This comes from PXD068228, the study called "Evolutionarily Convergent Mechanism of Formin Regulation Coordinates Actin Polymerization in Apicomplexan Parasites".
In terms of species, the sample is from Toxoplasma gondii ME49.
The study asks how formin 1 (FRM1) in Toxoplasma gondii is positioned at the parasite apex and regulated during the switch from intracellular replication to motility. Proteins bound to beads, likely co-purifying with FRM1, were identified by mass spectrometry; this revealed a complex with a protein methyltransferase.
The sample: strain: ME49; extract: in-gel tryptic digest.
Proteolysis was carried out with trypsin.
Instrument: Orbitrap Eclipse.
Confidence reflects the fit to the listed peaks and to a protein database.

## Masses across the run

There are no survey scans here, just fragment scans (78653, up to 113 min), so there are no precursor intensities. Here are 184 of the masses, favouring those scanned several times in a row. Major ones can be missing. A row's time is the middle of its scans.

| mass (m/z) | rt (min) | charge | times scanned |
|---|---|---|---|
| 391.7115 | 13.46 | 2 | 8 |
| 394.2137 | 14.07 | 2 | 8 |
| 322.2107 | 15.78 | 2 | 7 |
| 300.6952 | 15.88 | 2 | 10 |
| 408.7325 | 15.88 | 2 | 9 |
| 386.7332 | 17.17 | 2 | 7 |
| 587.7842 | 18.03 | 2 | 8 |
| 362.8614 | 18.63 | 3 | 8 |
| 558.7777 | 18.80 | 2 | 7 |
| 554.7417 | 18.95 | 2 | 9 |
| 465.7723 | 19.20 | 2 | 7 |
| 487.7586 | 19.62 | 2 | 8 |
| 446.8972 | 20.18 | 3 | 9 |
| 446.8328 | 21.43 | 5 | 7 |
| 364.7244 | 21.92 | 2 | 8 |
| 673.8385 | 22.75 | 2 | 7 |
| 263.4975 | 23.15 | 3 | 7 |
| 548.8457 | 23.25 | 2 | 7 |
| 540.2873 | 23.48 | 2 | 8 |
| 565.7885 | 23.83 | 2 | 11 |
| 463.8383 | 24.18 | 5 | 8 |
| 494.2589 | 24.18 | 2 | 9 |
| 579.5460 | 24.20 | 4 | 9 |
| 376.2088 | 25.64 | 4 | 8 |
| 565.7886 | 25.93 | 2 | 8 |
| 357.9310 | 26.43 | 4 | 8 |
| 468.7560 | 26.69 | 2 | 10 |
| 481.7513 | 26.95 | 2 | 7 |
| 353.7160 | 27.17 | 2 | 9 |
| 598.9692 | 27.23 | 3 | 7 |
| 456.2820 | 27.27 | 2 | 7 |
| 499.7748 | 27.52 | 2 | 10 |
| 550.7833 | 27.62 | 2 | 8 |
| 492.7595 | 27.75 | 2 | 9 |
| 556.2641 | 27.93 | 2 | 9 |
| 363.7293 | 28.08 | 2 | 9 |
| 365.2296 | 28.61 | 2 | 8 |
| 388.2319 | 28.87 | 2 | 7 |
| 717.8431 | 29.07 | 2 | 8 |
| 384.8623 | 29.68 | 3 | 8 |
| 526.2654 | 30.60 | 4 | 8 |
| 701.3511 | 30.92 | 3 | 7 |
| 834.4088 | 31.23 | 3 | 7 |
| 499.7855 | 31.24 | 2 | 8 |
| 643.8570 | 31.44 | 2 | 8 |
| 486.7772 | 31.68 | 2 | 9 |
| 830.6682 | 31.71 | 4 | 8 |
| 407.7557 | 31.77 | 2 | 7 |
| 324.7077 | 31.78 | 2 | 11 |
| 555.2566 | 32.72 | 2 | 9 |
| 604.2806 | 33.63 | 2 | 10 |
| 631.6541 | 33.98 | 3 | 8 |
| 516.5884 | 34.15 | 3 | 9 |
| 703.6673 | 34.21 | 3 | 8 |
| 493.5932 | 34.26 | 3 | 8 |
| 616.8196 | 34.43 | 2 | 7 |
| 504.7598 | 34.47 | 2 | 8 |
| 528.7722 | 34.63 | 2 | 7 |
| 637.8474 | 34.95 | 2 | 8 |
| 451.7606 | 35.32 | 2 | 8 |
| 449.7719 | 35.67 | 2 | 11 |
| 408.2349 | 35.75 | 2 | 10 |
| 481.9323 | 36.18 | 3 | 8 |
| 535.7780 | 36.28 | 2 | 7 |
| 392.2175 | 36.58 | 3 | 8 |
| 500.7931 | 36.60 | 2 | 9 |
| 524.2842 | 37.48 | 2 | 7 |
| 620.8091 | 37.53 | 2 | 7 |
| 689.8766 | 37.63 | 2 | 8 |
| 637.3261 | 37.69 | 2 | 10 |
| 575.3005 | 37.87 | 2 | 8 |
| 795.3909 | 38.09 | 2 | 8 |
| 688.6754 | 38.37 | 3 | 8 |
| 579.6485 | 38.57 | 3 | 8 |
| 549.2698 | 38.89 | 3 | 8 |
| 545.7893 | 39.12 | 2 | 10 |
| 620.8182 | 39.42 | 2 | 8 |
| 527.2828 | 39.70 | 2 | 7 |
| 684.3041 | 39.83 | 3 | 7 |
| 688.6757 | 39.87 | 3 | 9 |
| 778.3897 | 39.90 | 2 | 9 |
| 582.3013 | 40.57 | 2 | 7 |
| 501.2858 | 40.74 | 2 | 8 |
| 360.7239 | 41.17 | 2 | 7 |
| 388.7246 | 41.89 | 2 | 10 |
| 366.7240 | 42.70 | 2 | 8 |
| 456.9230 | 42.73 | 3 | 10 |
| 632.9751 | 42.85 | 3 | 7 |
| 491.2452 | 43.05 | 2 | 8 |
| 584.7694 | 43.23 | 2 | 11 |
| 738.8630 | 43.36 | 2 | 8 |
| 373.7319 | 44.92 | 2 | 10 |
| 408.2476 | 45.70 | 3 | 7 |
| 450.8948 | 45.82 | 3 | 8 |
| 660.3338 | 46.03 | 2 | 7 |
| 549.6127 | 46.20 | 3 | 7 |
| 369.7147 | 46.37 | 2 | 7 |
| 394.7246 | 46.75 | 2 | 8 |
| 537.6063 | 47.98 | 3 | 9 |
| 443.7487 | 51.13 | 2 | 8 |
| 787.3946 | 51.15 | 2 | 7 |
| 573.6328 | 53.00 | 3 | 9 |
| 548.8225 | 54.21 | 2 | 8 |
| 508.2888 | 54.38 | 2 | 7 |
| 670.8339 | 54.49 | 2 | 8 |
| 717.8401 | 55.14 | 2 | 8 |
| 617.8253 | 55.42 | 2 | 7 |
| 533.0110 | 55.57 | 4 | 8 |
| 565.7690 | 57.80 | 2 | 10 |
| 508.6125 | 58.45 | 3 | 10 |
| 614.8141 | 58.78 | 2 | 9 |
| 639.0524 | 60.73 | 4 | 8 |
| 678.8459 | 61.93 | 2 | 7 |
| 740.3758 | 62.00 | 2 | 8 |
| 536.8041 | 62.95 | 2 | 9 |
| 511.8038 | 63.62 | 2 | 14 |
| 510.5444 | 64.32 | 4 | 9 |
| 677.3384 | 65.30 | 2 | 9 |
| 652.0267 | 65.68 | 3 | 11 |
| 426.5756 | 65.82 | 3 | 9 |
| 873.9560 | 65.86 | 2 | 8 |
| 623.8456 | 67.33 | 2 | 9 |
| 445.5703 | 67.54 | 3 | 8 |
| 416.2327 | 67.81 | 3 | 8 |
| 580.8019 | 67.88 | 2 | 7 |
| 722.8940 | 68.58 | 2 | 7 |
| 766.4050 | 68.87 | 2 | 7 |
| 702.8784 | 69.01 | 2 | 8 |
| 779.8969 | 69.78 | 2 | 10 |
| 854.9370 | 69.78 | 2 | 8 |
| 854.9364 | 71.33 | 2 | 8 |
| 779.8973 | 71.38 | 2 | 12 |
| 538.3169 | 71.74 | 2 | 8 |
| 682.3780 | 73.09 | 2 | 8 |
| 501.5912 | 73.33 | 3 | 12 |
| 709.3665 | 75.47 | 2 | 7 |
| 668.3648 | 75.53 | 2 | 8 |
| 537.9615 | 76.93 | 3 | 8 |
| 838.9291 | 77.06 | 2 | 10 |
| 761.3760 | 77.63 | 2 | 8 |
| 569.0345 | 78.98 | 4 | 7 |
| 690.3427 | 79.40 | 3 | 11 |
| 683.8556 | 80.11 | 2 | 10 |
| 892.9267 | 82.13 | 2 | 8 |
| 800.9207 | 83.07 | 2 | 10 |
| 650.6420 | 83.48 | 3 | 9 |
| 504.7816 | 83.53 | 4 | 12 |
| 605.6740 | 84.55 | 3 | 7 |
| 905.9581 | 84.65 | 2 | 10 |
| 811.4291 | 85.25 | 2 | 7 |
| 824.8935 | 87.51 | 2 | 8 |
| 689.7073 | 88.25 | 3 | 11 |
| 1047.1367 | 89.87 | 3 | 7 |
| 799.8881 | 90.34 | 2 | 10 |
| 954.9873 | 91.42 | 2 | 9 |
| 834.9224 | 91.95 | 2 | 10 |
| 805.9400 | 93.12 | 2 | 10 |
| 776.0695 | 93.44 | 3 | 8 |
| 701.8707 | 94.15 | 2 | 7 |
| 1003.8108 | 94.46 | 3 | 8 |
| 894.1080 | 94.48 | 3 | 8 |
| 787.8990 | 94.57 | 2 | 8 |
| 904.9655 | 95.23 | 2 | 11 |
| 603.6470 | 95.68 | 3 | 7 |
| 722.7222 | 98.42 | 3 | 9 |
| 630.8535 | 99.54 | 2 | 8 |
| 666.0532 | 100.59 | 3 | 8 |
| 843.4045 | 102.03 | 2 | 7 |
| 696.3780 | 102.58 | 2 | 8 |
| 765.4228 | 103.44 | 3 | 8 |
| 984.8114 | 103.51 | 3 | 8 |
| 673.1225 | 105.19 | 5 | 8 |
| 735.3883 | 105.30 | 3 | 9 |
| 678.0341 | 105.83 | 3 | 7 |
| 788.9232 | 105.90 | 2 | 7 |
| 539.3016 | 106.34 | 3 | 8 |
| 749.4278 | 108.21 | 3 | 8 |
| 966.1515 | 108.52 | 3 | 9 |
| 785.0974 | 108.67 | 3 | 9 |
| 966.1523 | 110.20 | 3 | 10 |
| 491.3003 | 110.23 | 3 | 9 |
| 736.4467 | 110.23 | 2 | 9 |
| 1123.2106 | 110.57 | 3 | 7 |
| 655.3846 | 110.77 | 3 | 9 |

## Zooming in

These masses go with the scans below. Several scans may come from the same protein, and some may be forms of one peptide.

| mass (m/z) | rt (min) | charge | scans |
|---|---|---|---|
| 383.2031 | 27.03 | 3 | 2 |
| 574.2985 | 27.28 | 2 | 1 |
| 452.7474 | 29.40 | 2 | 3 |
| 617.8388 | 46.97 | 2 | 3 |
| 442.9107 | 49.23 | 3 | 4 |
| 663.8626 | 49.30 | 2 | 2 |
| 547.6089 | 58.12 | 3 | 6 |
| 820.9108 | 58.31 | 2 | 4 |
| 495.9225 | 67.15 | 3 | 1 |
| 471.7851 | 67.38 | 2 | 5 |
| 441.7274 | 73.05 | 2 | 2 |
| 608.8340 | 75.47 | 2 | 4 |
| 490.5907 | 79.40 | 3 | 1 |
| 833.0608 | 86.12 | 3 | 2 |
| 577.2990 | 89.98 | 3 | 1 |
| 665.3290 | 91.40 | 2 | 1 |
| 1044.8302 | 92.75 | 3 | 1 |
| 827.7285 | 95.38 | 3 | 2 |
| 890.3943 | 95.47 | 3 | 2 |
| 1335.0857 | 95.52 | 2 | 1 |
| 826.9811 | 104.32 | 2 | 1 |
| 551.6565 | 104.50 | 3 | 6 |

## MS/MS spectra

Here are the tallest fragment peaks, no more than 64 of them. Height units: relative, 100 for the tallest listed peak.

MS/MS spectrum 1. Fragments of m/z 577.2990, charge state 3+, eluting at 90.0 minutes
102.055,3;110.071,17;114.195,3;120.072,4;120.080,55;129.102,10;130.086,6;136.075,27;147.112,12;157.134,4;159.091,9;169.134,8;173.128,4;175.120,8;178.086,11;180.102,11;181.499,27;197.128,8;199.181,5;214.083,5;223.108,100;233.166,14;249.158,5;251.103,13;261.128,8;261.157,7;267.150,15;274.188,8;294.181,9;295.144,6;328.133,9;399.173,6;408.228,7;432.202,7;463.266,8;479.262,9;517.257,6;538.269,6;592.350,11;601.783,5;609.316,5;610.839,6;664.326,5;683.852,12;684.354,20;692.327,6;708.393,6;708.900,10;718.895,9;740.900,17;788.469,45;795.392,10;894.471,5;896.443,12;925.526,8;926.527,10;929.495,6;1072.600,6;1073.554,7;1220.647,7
Fragment matches:
mz,ion
147.11,y1
294.18,y2
408.23,y3
479.26,y4
592.35,y5
788.47,y7
925.53,y8
463.27,y8^2+
1072.60,y9
683.85,y11^2+
251.10,b2
129.10,y1-18
130.09,y1-17
223.11,a2
169.13,int. PV-28
197.13,int. PV
261.13,int. IM[Oxidation]
267.15,int. FF-28
295.14,int. FF
432.20,int. FFH
110.07,imm H
120.08,imm F
136.08,imm Y
Plausible peptides:
1. SYIM[Oxidation]FFHPVLANFK (99%)

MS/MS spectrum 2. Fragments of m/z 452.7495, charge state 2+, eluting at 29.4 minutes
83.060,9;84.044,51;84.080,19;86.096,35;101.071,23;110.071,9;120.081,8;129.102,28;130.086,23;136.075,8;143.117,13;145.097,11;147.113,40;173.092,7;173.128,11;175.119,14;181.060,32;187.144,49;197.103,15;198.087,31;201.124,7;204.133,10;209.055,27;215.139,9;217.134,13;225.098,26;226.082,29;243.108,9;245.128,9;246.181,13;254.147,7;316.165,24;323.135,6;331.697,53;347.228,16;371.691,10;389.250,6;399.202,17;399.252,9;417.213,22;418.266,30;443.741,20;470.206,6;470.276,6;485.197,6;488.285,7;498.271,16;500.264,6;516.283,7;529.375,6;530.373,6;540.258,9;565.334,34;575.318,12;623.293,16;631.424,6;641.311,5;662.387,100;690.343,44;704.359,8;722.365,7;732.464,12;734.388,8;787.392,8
Fragment matches:
mz,ion
147.11,y1
246.18,y2
347.23,y3
418.27,y4
565.33,y5
662.39,y6
331.70,y6^2+
243.11,b2
129.10,y1-18
130.09,y1-17
201.12,y4-17^2+
225.10,b2-18
226.08,b2-17
323.14,b3-17
470.21,b4-17
540.26,b5-18
101.07,a1
443.74,p-18^2+
145.10,int. AT-28
173.09,int. AT
217.13,int. PF-28
245.13,int. PF
316.17,int. PFA
417.21,int. PFAT
516.28,int. PFATV
84.04,imm Q-17
84.08,imm K-17
120.08,imm F
Plausible peptides:
1. QNPFATVK (99%)

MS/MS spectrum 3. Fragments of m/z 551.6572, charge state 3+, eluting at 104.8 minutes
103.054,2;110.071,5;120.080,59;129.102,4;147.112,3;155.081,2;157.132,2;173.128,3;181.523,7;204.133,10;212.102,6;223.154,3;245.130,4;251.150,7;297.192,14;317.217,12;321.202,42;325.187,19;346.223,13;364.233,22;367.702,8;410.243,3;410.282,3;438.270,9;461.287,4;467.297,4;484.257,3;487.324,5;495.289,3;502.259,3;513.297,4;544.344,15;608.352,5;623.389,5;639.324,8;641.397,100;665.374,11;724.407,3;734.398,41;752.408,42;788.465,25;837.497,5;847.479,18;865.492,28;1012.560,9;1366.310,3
Fragment matches:
mz,ion
147.11,y1
204.13,y2
317.22,y3
487.32,y5
544.34,y6
641.40,y7
321.20,y7^2+
788.47,y8
251.15,b2
364.23,b3
461.29,b4
608.35,b5
665.37,b6
752.41,b7
865.49,b8
1012.56,b9
129.10,y1-18
346.22,b3-18
734.40,b7-18
367.70,b7-18^2+
847.48,b8-18
223.15,a2
837.50,a8
155.08,int. PG
212.10,int. PGG
245.13,int. PF
325.19,int. PGGI
438.27,int. PGGIL
495.29,int. PGGILG
110.07,imm H
120.08,imm F
Plausible peptides:
1. HILPFGSLFPGGILGK (99%)

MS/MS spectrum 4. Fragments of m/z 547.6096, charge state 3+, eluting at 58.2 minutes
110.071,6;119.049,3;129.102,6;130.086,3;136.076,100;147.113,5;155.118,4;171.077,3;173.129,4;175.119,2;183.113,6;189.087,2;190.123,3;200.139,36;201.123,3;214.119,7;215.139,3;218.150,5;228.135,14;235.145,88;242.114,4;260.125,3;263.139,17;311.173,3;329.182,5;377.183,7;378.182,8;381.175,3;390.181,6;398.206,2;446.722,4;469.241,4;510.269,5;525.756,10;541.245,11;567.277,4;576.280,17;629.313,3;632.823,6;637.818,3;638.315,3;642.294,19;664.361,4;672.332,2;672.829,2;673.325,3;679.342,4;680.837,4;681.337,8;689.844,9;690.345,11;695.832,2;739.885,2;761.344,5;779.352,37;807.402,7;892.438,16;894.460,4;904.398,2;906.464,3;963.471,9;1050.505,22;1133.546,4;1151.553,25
Fragment matches:
mz,ion
147.11,y1
218.15,y2
378.18,y3
541.25,y4
642.29,y5
779.35,y6
390.18,y6^2+
892.44,y7
446.72,y7^2+
963.47,y8
1050.51,y9
525.76,y9^2+
1151.55,y10
576.28,y10^2+
632.82,y11^2+
689.84,y12^2+
263.14,b2
377.18,b3
129.10,y1-18
130.09,y1-17
200.14,y2-18
201.12,y2-17
761.34,y6-18
381.18,y6-18^2+
1133.55,y10-18
567.28,y10-18^2+
680.84,y12-18^2+
681.34,y12-17^2+
235.15,a2
171.08,int. TS-18
189.09,int. TS
214.12,int. VN
215.14,int. LT
228.14,int. NL
242.11,int. TSA-18
260.13,int. TSA
311.17,int. NLT-18
329.18,int. NLT
110.07,imm H
136.08,imm Y
690.35,y12^2+ isotope
Plausible peptides:
1. YVNLTSAIHTYC[Carbamidomethyl]AK (99%)

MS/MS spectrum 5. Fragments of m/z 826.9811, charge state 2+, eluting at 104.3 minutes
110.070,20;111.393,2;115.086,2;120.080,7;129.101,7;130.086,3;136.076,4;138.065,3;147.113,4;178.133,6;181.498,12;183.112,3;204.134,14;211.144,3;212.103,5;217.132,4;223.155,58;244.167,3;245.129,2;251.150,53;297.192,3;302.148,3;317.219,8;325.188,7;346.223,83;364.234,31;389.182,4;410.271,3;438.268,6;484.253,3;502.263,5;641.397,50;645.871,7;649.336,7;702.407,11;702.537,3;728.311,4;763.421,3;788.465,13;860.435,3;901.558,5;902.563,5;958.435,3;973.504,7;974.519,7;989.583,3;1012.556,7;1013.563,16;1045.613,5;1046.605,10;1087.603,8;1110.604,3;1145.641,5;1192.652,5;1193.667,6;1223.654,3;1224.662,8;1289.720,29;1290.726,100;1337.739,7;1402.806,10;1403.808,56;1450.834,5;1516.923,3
Same neutral mass as scan 3, at another charge and at about the same time. Recurring here: that scan's b2, b3, b9, y1, y2, y3, y7 and y8.
Fragment matches:
mz,ion
147.11,y1
204.13,y2
317.22,y3
641.40,y7
788.47,y8
1289.72,y13
1402.81,y14
251.15,b2
364.23,b3
1012.56,b9
1223.65,b12
129.10,y1-18
130.09,y1-17
346.22,b3-18
223.16,a2
211.14,int. LP
212.10,int. PGG
217.13,int. PF-28
245.13,int. PF
302.15,int. PFG
325.19,int. PGGI
389.18,int. PFGS
438.27,int. PGGIL
502.26,int. PFGSL
649.34,int. PFGSLF
110.07,imm H
120.08,imm F
Plausible peptides:
1. HILPFGSLFPGGILGK (99%)

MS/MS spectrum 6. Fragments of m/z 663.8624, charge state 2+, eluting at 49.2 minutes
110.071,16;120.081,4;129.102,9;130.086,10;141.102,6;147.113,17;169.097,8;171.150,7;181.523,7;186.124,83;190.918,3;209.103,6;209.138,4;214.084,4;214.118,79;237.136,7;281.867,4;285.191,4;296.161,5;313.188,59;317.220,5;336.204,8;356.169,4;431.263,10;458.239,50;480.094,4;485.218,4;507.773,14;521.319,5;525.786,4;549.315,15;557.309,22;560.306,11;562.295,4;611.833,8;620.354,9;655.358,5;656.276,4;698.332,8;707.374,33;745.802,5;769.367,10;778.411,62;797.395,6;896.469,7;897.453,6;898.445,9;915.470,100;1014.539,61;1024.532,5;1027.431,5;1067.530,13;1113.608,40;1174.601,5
Fragment matches:
mz,ion
147.11,y1
317.22,y3
431.26,y4
560.31,y5
707.37,y6
778.41,y7
915.47,y8
458.24,y8^2+
1014.54,y9
507.77,y9^2+
1113.61,y10
557.31,y10^2+
214.12,b2
313.19,b3
549.32,b5
620.35,b6
896.47,b8
1067.53,b10
129.10,y1-18
130.09,y1-17
897.45,y8-18
898.45,y8-17
296.16,b3-17
186.12,a2
285.19,a3
521.32,a5
209.10,int. HA
237.14,int. VH
336.20,int. VVH
485.22,int. HAFE
110.07,imm H
120.08,imm F
Plausible peptides:
1. NVVVHAFENGLK (99%)

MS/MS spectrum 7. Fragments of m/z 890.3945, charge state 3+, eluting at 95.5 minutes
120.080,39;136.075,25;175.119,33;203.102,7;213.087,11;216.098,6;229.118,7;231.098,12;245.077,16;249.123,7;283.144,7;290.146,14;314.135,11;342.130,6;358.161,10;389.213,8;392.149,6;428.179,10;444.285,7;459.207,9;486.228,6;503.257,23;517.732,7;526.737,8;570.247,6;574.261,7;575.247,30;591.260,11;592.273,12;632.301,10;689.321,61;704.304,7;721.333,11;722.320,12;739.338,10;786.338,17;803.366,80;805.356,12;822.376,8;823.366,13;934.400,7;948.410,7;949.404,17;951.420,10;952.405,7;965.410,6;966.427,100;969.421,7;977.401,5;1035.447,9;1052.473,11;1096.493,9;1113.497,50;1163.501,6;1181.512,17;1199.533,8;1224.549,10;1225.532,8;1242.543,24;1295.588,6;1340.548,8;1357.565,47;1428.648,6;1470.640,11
Fragment matches:
mz,ion
175.12,y1
290.15,y2
389.21,y3
503.26,y4
632.30,y5
689.32,y6
803.37,y7
966.43,y8
1113.50,y9
1242.54,y10
1357.57,y11
1470.64,y12
592.27,b5
739.34,b6
969.42,b8
1199.53,b10
486.23,y4-17
786.34,y7-17
948.41,y8-18
949.40,y8-17
1340.55,y11-17
213.09,b2-17
314.14,b3-17
428.18,b4-17
574.26,b5-18
575.25,b5-17
721.33,b6-18
722.32,b6-17
822.38,b7-18
823.37,b7-17
951.42,b8-18
952.41,b8-17
1052.47,b9-18
1181.51,b10-18
1295.59,b11-17
203.10,int. TT
216.10,int. TN
229.12,int. LD
231.10,int. TE
245.08,int. DE
249.12,int. FT
358.16,int. ELD
459.21,int. TELD
120.08,imm F
136.08,imm Y
Plausible peptides:
1. QTTNFFTETELDEFYNGENVDR (99%)

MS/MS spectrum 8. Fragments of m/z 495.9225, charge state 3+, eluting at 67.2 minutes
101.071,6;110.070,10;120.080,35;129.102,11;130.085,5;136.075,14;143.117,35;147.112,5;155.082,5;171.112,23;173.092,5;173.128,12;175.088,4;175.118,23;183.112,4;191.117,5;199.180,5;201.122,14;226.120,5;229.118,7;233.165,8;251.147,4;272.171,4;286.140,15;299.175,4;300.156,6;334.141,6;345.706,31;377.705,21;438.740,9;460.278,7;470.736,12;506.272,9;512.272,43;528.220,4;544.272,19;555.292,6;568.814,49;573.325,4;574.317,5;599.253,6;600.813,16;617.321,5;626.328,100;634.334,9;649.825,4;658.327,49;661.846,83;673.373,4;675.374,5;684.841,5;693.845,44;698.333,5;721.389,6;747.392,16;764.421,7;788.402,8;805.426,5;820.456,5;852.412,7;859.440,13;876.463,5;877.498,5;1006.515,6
Fragment matches:
mz,ion
175.12,y1
377.71,y5^2+
470.74,y7^2+
544.27,y8^2+
600.81,y9^2+
658.33,y10^2+
693.85,y11^2+
171.11,b2
286.14,b3
345.71,y5-64^2+
805.43,y6-64
876.46,y7-64
438.74,y7-64^2+
512.27,y8-64^2+
568.81,y9-64^2+
626.33,y10-64^2+
661.85,y11-64^2+
684.84,y11-18^2+
143.12,a2
300.16,int. ADL
334.14,int. FAD
120.08,imm F
136.08,imm Y
Plausible peptides:
1. VADLFADM[Oxidation]YLRR (99%)

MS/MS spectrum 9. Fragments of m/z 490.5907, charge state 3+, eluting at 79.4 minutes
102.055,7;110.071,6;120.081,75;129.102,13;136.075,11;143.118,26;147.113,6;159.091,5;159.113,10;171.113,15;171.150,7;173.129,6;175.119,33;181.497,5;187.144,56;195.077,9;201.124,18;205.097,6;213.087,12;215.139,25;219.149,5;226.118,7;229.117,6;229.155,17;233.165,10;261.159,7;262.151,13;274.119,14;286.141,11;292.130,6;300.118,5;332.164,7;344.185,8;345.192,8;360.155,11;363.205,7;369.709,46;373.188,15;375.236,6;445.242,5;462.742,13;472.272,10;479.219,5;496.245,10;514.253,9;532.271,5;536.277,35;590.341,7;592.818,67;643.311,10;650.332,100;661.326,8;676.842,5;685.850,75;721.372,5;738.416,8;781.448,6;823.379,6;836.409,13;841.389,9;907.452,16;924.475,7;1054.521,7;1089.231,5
Relative to scan 8, the neutral mass is about 16.00 Da lighter. Recurring here: that scan's b2, b3 and y1. Shifted by that mass, divided by the ion's charge: that scan's y5^2+ to 369.71, y7^2+ to 462.74, y8^2+ to 536.28, y9^2+ to 592.82, y10^2+ to 650.33.
Fragment matches:
mz,ion
175.12,y1
738.42,y5
369.71,y5^2+
924.48,y7
462.74,y7^2+
536.28,y8^2+
592.82,y9^2+
650.33,y10^2+
685.85,y11^2+
171.11,b2
286.14,b3
590.34,y4-17
836.41,y6-17
907.45,y7-17
1054.52,y8-17
676.84,y11-18^2+
143.12,a2
201.12,int. DL-28
229.12,int. DL
233.17,int. LF-28
261.16,int. LF
120.08,imm F
136.08,imm Y
Plausible peptides:
1. VADLFADMYLRR (99%)

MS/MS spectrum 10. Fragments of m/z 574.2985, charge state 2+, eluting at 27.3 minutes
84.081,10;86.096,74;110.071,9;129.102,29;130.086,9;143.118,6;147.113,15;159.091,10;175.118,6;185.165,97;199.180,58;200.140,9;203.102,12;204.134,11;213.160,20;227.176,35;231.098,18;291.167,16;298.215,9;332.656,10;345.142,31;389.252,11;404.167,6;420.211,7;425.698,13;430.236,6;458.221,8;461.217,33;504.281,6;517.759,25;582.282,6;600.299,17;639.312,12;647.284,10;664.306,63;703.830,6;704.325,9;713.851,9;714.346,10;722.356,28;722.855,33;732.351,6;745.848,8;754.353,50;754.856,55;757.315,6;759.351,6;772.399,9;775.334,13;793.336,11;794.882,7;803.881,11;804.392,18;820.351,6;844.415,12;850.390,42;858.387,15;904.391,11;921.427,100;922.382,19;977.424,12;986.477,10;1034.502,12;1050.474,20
Fragment matches:
mz,ion
147.11,y1
389.25,y3
504.28,y4
664.31,y5
332.66,y5^2+
850.39,y6
425.70,y6^2+
921.43,y7
461.22,y7^2+
1034.50,y8
517.76,y8^2+
227.18,b2
298.22,b3
759.35,b6
129.10,y1-18
130.09,y1-17
647.28,y5-17
904.39,y7-17
199.18,a2
84.08,imm K-17
86.10,imm L/I
159.09,imm W
Plausible peptides:
1. LLAWC[Carbamidomethyl]DKNK (99%)

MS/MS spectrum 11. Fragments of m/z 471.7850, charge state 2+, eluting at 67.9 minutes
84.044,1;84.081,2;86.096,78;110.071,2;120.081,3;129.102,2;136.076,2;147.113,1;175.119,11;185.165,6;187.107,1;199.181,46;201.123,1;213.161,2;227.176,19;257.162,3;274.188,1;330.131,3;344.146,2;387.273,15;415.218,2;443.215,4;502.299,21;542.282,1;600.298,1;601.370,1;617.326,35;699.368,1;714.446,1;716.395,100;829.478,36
Fragment matches:
mz,ion
175.12,y1
274.19,y2
387.27,y3
502.30,y4
617.33,y5
716.40,y6
829.48,y7
227.18,b2
257.16,y2-17
600.30,y5-17
699.37,y6-17
199.18,a2
185.17,int. LV-28
213.16,int. LV
330.13,int. VDD
344.15,int. DDL
443.22,int. LVDD
86.10,imm L/I
Plausible peptides:
1. ILVDDLVR (99%)

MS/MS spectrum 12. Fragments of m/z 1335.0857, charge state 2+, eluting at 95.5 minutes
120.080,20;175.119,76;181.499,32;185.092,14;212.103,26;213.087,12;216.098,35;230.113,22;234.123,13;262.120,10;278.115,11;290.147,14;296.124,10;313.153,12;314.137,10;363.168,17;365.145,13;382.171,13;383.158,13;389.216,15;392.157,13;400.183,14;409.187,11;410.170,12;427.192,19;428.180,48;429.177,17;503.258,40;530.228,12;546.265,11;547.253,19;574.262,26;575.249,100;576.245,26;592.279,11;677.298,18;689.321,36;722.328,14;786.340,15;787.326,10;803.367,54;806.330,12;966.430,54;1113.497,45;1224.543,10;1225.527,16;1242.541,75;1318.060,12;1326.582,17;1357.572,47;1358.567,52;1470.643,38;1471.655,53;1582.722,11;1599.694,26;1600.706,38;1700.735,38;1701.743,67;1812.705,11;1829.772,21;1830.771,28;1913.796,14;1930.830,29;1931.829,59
The same neutral mass as scan 7, in a different charge state and at about the same time. The peaks in common include that scan's y4, y6, y7, y8, y9, y10, y11 and y12.
Fragment matches:
mz,ion
175.12,y1
290.15,y2
389.22,y3
503.26,y4
689.32,y6
803.37,y7
966.43,y8
1113.50,y9
1242.54,y10
1357.57,y11
1470.64,y12
1599.69,y13
1700.74,y14
1829.77,y15
1930.83,y16
230.11,b2
592.28,b5
786.34,y7-17
1913.80,y16-17
212.10,b2-18
213.09,b2-17
313.15,b3-18
314.14,b3-17
427.19,b4-18
428.18,b4-17
574.26,b5-18
575.25,b5-17
1326.58,p-17^2+
216.10,int. TN
234.12,int. NF-28
262.12,int. NF
278.12,int. YN
363.17,int. TNF
400.18,int. GENV
409.19,int. NFF
120.08,imm F
1358.57,y11 isotope
1471.66,y12 isotope
1600.71,y13 isotope
1701.74,y14 isotope
1830.77,y15 isotope
1931.83,y16 isotope
Plausible peptides:
1. QTTNFFTETELDEFYNGENVDR (99%)

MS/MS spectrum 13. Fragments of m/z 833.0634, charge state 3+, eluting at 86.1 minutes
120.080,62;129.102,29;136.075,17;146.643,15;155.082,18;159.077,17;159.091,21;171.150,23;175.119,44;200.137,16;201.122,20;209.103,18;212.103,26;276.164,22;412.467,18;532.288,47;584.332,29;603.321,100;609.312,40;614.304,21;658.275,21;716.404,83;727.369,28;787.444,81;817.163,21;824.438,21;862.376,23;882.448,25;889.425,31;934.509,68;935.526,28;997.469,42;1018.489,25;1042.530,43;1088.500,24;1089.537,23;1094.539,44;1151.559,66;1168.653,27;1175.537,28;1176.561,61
Fragment matches:
mz,ion
175.12,y1
276.16,y2
532.29,y4
603.32,y5
716.40,y6
787.44,y7
934.51,y8
1094.54,y9
1151.56,y10
862.38,b8
129.10,a2
120.08,imm F
159.09,imm W
Plausible peptides:
1. GVSGM[Oxidation]VEWELNQGC[Carbamidomethyl]FAIAQQTR (90%)

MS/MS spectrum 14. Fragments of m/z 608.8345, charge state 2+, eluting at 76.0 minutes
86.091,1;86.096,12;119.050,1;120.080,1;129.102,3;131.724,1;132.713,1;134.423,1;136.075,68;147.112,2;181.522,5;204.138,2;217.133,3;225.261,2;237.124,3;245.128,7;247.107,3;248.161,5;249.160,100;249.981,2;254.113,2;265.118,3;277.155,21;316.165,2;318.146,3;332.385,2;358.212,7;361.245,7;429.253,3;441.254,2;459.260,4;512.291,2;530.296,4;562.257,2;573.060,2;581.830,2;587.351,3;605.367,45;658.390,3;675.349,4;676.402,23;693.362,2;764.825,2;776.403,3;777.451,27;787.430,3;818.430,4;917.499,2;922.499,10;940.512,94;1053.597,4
Fragment matches:
mz,ion
147.11,y1
248.16,y2
361.25,y3
605.37,y5
676.40,y6
777.45,y7
940.51,y8
1053.60,y9
277.16,b2
129.10,y1-18
587.35,y5-18
658.39,y6-18
922.50,y8-18
249.16,a2
217.13,int. PF-28
237.12,int. YT-28
245.13,int. PF
247.11,int. YT-18
265.12,int. YT
316.17,int. APF
358.21,int. PFL
429.25,int. APFL
459.26,int. PFLT
86.10,imm L/I
120.08,imm F
136.08,imm Y
Plausible peptides:
1. YIYTAPFLTK (99%)

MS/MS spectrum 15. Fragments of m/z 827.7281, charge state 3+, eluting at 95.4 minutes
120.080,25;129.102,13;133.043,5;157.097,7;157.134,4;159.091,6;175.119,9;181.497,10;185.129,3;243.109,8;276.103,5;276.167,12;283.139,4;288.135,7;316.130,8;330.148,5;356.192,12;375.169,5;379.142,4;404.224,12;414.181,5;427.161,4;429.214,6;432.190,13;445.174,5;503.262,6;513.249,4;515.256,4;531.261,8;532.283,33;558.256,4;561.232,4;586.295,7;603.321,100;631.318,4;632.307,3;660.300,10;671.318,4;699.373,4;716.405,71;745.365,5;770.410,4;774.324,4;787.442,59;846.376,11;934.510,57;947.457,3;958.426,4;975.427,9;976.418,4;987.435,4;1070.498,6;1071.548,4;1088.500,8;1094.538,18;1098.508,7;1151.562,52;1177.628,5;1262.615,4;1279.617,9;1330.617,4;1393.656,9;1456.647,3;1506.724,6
Compared with scan 13, the neutral mass is about 16.01 Da lighter. Recurring here: scan 13's y2, y4, y5, y6, y7, y8, y9 and y10. Moved by the same mass: scan 13's b8 to 846.38.
Fragment matches:
mz,ion
175.12,y1
276.17,y2
404.22,y3
532.28,y4
603.32,y5
716.41,y6
787.44,y7
934.51,y8
1094.54,y9
1151.56,y10
1279.62,y11
1393.66,y12
157.10,b2
432.19,b5
531.26,b6
660.30,b7
846.38,b8
975.43,b9
1088.50,b10
1330.62,b12
515.26,y4-17
586.30,y5-17
699.37,y6-17
770.41,y7-17
745.37,y13-17^2+
283.14,b4-18
414.18,b5-18
513.25,b6-18
1070.50,b10-18
129.10,a2
503.26,a6
632.31,a7
157.13,int. AI-28
185.13,int. AI
243.11,int. NQ
276.10,int. SGM
288.14,int. GMV
316.13,int. EW
356.19,int. LNQ
375.17,int. VSGM
379.14,int. C[Carbamidomethyl]FA
427.16,int. EWE-18
429.21,int. WEL
445.17,int. EWE
558.26,int. EWEL
120.08,imm F
133.04,imm C(cam)
159.09,imm W
Plausible peptides:
1. GVSGMVEWELNQGC[Carbamidomethyl]FAIAQQTR (99%)

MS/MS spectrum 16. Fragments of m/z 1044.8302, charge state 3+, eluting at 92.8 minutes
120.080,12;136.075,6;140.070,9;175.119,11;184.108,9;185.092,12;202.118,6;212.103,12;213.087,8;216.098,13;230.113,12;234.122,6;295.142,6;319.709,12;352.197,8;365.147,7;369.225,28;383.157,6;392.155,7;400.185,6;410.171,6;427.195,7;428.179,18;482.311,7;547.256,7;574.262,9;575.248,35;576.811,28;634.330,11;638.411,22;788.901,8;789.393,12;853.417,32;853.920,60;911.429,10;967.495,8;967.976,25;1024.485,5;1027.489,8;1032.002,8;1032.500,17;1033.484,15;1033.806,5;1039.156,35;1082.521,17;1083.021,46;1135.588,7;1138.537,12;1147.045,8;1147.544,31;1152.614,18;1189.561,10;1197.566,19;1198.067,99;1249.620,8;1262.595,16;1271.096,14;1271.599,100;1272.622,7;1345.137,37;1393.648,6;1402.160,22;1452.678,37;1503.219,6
Relative to scan 12, this peptide measures about 463.31 Da heavier. Shared peaks include that scan's b2 and y1. Shifted by that mass: scan 12's y6 to 1152.61 (y10 here).
Fragment matches:
mz,ion
175.12,y1
369.23,y3
482.31,y4
638.41,y5
319.71,y5^2+
1152.61,y10
576.81,y10^2+
788.90,y13^2+
853.42,y14^2+
1032.00,y17^2+
1082.52,y18^2+
1147.05,y19^2+
1197.57,y20^2+
1271.10,y21^2+
230.11,b2
352.20,y3-17
1135.59,y10-17
1249.62,y11-17
1138.54,y19-17^2+
1262.60,y21-17^2+
212.10,b2-18
213.09,b2-17
427.20,b4-18
428.18,b4-17
574.26,b5-18
575.25,b5-17
202.12,a2
1039.16,p-17^3+
400.19,int. GENV
120.08,imm F
136.08,imm Y
853.92,y14^2+ isotope
1032.50,y17^2+ isotope
Plausible peptides:
1. QTTNFFTETELDEFYNGENVDRIPPR (90%)

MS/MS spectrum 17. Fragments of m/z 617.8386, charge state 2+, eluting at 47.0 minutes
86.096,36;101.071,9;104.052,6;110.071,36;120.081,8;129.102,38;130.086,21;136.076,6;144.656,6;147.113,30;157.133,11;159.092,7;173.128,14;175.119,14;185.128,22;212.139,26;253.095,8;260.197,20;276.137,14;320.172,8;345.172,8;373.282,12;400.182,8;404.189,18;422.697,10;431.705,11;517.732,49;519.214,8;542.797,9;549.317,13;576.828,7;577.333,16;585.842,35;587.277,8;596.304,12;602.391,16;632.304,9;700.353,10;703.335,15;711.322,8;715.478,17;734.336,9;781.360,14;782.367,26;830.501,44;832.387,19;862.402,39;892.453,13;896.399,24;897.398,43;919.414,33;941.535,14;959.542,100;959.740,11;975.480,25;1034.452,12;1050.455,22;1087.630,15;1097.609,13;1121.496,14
Fragment matches:
mz,ion
147.11,y1
260.20,y2
373.28,y3
602.39,y5
715.48,y6
830.50,y7
959.54,y8
1087.63,y9
276.14,b2
734.34,b6
862.40,b7
431.71,b7^2+
975.48,b8
129.10,y1-18
130.09,y1-17
941.54,y8-18
212.14,b2-64
422.70,b7-18^2+
585.84,p-64^2+
86.10,imm L/I
101.07,imm Q
104.05,imm M
Plausible peptides:
1. M[Oxidation]KEDLTQLIK (99%)
Likely also present: LAMSEALDGGDR (2+, m/z 617.79): y1 175.12, b2 185.13, y4 404.19, y5 519.21, y6 632.30, y7 703.34, y8 832.39, y9 919.41, y10 1050.46, y11 1121.50

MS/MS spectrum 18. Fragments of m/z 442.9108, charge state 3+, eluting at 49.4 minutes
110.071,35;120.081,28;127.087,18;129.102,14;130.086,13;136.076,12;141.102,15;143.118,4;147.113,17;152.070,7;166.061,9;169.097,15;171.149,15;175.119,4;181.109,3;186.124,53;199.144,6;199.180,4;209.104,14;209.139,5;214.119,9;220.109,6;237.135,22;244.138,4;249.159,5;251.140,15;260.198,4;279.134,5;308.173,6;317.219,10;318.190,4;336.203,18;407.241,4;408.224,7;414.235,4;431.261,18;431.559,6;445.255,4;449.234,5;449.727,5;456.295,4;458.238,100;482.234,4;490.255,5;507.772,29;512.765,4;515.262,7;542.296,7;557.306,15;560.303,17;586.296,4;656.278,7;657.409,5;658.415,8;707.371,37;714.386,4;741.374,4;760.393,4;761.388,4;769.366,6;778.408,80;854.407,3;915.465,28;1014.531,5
Same neutral mass as scan 6, at another charge and at about the same time. Recurring here: that scan's y5, y6, y7, y8, y8^2+, y9, y9^2+ and y10^2+.
Fragment matches:
mz,ion
147.11,y1
260.20,y2
317.22,y3
431.26,y4
560.30,y5
707.37,y6
778.41,y7
915.47,y8
458.24,y8^2+
1014.53,y9
507.77,y9^2+
557.31,y10^2+
214.12,b2
129.10,y1-18
130.09,y1-17
414.24,y4-17
542.30,y5-18
760.39,y7-18
761.39,y7-17
449.23,y8-18^2+
449.73,y8-17^2+
186.12,a2
171.15,int. VV-28
181.11,int. HA-28
199.14,int. VV
209.10,int. HA
209.14,int. VH-28
237.14,int. VH
308.17,int. VHA
336.20,int. VVH
407.24,int. VVHA
110.07,imm H
120.08,imm F
Plausible peptides:
1. NVVVHAFENGLK (99%)

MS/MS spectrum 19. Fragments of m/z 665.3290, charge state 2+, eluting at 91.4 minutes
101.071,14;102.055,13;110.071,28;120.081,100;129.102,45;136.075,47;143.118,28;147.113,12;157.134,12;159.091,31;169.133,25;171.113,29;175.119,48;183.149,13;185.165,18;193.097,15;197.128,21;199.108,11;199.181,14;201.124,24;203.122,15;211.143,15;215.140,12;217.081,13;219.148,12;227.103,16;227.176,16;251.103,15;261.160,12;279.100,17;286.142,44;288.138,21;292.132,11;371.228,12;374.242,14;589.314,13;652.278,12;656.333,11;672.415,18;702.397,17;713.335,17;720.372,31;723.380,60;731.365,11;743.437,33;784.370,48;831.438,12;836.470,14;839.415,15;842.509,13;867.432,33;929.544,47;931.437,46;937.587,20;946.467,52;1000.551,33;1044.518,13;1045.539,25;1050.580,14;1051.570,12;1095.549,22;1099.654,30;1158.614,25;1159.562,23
Relative to scan 8, the neutral mass is about 156.10 Da lighter. Shared peaks include scan 8's b2, b3 and y1.
Fragment matches:
mz,ion
175.12,y1
713.34,y5
784.37,y6
931.44,y7
1044.52,y8
1159.56,y9
171.11,b2
286.14,b3
720.37,y6-64
1095.55,y9-64
143.12,a2
656.33,p-18^2+
120.08,imm F
136.08,imm Y
Plausible peptides:
1. VADLFADM[Oxidation]YLR (99%)

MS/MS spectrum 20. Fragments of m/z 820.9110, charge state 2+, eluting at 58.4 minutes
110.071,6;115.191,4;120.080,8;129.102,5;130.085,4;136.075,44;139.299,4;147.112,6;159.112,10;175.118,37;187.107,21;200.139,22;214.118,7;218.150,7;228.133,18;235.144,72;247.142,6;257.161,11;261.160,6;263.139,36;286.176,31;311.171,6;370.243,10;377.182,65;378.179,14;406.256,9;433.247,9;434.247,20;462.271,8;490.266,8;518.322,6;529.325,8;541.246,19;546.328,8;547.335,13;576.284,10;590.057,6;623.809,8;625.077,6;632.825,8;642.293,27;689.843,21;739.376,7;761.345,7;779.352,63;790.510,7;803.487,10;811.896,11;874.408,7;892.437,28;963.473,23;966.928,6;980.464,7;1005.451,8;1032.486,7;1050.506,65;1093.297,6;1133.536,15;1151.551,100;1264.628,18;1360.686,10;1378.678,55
The same neutral mass as scan 4, in a different charge state and at about the same time. The peaks in common include that scan's y6, y7, y8, y9, y10, y10^2+, y11^2+ and y12^2+.
Fragment matches:
mz,ion
147.11,y1
218.15,y2
378.18,y3
541.25,y4
642.29,y5
779.35,y6
892.44,y7
963.47,y8
1050.51,y9
1151.55,y10
576.28,y10^2+
1264.63,y11
632.83,y11^2+
1378.68,y12
689.84,y12^2+
739.38,y13^2+
263.14,b2
377.18,b3
490.27,b4
129.10,y1-18
130.09,y1-17
200.14,y2-18
761.35,y6-18
1032.49,y9-18
1133.54,y10-18
623.81,b11-17^2+
235.14,a2
462.27,a4
811.90,p-18^2+
214.12,int. VN
228.13,int. NL
110.07,imm H
136.08,imm Y
Plausible peptides:
1. YVNLTSAIHTYC[Carbamidomethyl]AK (99%)

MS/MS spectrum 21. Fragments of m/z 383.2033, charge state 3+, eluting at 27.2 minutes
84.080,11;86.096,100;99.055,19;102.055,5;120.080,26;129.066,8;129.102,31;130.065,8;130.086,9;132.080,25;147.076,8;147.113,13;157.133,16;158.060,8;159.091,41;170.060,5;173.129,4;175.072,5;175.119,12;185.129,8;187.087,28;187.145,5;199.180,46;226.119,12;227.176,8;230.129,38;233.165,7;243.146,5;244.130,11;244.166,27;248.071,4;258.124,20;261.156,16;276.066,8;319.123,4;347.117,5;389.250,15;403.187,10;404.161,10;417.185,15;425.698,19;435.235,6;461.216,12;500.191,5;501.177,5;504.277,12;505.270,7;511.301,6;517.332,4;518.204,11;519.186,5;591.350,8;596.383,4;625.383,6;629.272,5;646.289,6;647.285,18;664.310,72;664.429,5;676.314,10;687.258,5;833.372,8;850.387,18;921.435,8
Same neutral mass as scan 10, at another charge and at about the same time. Recurring here: that scan's b2, y1, y3, y4, y5, y6, y6^2+ and y7^2+.
Fragment matches:
mz,ion
147.11,y1
261.16,y2
389.25,y3
504.28,y4
664.31,y5
850.39,y6
425.70,y6^2+
461.22,y7^2+
227.18,b2
129.10,y1-18
130.09,y1-17
243.15,y2-18
244.13,y2-17
647.29,y5-17
417.19,y6-17^2+
199.18,a2
157.13,int. LA-28
185.13,int. LA
230.13,int. AW-28
248.07,int. C[Carbamidomethyl]D-28
258.12,int. AW
276.07,int. C[Carbamidomethyl]D
319.12,int. WC[Carbamidomethyl]-28
347.12,int. WC[Carbamidomethyl]
404.16,int. C[Carbamidomethyl]DK
518.20,int. C[Carbamidomethyl]DKN
84.08,imm K-17
86.10,imm L/I
159.09,imm W
Plausible peptides:
1. LLAWC[Carbamidomethyl]DKNK (99%)

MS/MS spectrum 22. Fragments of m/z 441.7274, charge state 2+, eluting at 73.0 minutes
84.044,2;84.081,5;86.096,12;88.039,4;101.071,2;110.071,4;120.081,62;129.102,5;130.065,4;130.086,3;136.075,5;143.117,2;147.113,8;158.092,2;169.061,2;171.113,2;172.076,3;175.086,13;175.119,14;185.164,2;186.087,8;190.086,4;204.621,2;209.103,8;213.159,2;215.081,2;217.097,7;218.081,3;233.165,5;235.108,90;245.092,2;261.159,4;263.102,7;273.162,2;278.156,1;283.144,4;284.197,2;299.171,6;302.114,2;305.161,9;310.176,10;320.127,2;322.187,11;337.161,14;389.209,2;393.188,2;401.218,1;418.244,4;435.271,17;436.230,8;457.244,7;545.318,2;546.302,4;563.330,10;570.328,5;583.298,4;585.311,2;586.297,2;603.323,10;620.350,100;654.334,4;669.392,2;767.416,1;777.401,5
Fragment matches:
mz,ion
175.12,y1
322.19,y2
435.27,y3
563.33,y4
620.35,y5
767.42,y6
263.10,b2
320.13,b3
158.09,y1-17
305.16,y2-17
418.24,y3-17
545.32,y4-18
546.30,y4-17
603.32,y5-17
245.09,b2-18
302.11,b3-18
88.04,a1
235.11,a2
186.09,int. GQ
233.17,int. LF-28
261.16,int. LF
299.17,int. GQL
84.04,imm Q-17
86.10,imm L/I
101.07,imm Q
120.08,imm F
Plausible peptides:
1. DFGQLFR (99%)
Likely also present: AHQVFAVLFYK (3+, m/z 441.58): y1 147.11, b2 209.10, y2 310.18, b3 337.16, b4 436.23, y3 457.24, y4 570.33, b5 583.30, b6 654.33, y5 669.39

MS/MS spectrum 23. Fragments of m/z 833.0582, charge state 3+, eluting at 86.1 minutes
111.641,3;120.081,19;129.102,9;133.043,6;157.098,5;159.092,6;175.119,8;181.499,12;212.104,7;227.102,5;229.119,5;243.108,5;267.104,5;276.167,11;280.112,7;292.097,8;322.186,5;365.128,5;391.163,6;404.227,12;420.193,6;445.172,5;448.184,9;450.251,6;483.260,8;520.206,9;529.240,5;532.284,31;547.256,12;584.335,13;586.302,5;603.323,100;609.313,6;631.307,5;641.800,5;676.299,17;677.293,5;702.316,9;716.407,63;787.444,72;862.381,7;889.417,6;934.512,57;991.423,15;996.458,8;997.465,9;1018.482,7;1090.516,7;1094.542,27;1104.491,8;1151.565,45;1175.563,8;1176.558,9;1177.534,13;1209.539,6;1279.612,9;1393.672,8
The same precursor as scan 13 and at about the same time. Shared peaks include scan 13's y2, y4, y5, y6, y7, y8, y9 and y10.
Fragment matches:
mz,ion
175.12,y1
276.17,y2
404.23,y3
532.28,y4
603.32,y5
716.41,y6
787.44,y7
934.51,y8
1094.54,y9
1151.57,y10
1393.67,y12
157.10,b2
448.18,b5
547.26,b6
676.30,b7
862.38,b8
991.42,b9
586.30,y5-17
631.31,y11-18^2+
483.26,b6-64
529.24,b6-18
129.10,a2
420.19,a5
229.12,int. VE
243.11,int. NQ
292.10,int. SGM[Oxidation]
365.13,int. GC[Carbamidomethyl]F
391.16,int. VSGM[Oxidation]
445.17,int. EWE
120.08,imm F
133.04,imm C(cam)
159.09,imm W
Plausible peptides:
1. GVSGM[Oxidation]VEWELNQGC[Carbamidomethyl]FAIAQQTR (99%)

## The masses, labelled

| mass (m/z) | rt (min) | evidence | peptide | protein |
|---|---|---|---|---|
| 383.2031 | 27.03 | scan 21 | LLAWC[Carbamidomethyl]DKNK | RON3 |
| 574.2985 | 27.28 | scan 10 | LLAWC[Carbamidomethyl]DKNK | RON3 |
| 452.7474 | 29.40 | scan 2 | QNPFATVK | RON3 |
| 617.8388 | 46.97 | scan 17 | M[Oxidation]KEDLTQLIK | RON3 |
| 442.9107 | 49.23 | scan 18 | NVVVHAFENGLK | RON3 |
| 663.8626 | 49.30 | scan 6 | NVVVHAFENGLK | RON3 |
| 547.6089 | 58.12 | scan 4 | YVNLTSAIHTYC[Carbamidomethyl]AK | RON3 |
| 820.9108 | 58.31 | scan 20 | YVNLTSAIHTYC[Carbamidomethyl]AK | RON3 |
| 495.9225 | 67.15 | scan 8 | VADLFADM[Oxidation]YLRR | RON3 |
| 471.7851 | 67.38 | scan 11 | ILVDDLVR | RON3 |
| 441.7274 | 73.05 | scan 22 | DFGQLFR | RON3 |
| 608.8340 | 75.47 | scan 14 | YIYTAPFLTK | RON3 |
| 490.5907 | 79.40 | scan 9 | VADLFADMYLRR | RON3 |
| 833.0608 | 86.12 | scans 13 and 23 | GVSGM[Oxidation]VEWELNQGC[Carbamidomethyl]FAIAQQTR | RON3 |
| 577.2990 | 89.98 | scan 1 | SYIM[Oxidation]FFHPVLANFK | RON3 |
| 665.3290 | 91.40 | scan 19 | VADLFADM[Oxidation]YLR | RON3 |
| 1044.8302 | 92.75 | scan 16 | QTTNFFTETELDEFYNGENVDRIPPR | RON3 |
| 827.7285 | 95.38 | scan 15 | GVSGMVEWELNQGC[Carbamidomethyl]FAIAQQTR | RON3 |
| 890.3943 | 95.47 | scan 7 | QTTNFFTETELDEFYNGENVDR | RON3 |
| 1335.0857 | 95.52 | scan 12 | QTTNFFTETELDEFYNGENVDR | RON3 |
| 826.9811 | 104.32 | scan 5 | HILPFGSLFPGGILGK | RON3 |
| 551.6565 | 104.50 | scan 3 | HILPFGSLFPGGILGK | RON3 |

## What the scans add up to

- Scans 1, 2, 3, 4, 5, 6, 7, 8, 9, 10, 11, 12, 13, 14, 15, 16, 17, 18, 19, 20, 21, 22 and 23: 15 peptides of Rhoptry neck protein RON3 (RON3, S8EX30). These scans cover residues 101-110, 154-165, 184-193, 222-279, 287-300, 355-362, 413-419, 425-464 and 467-475 of its 1958 residues.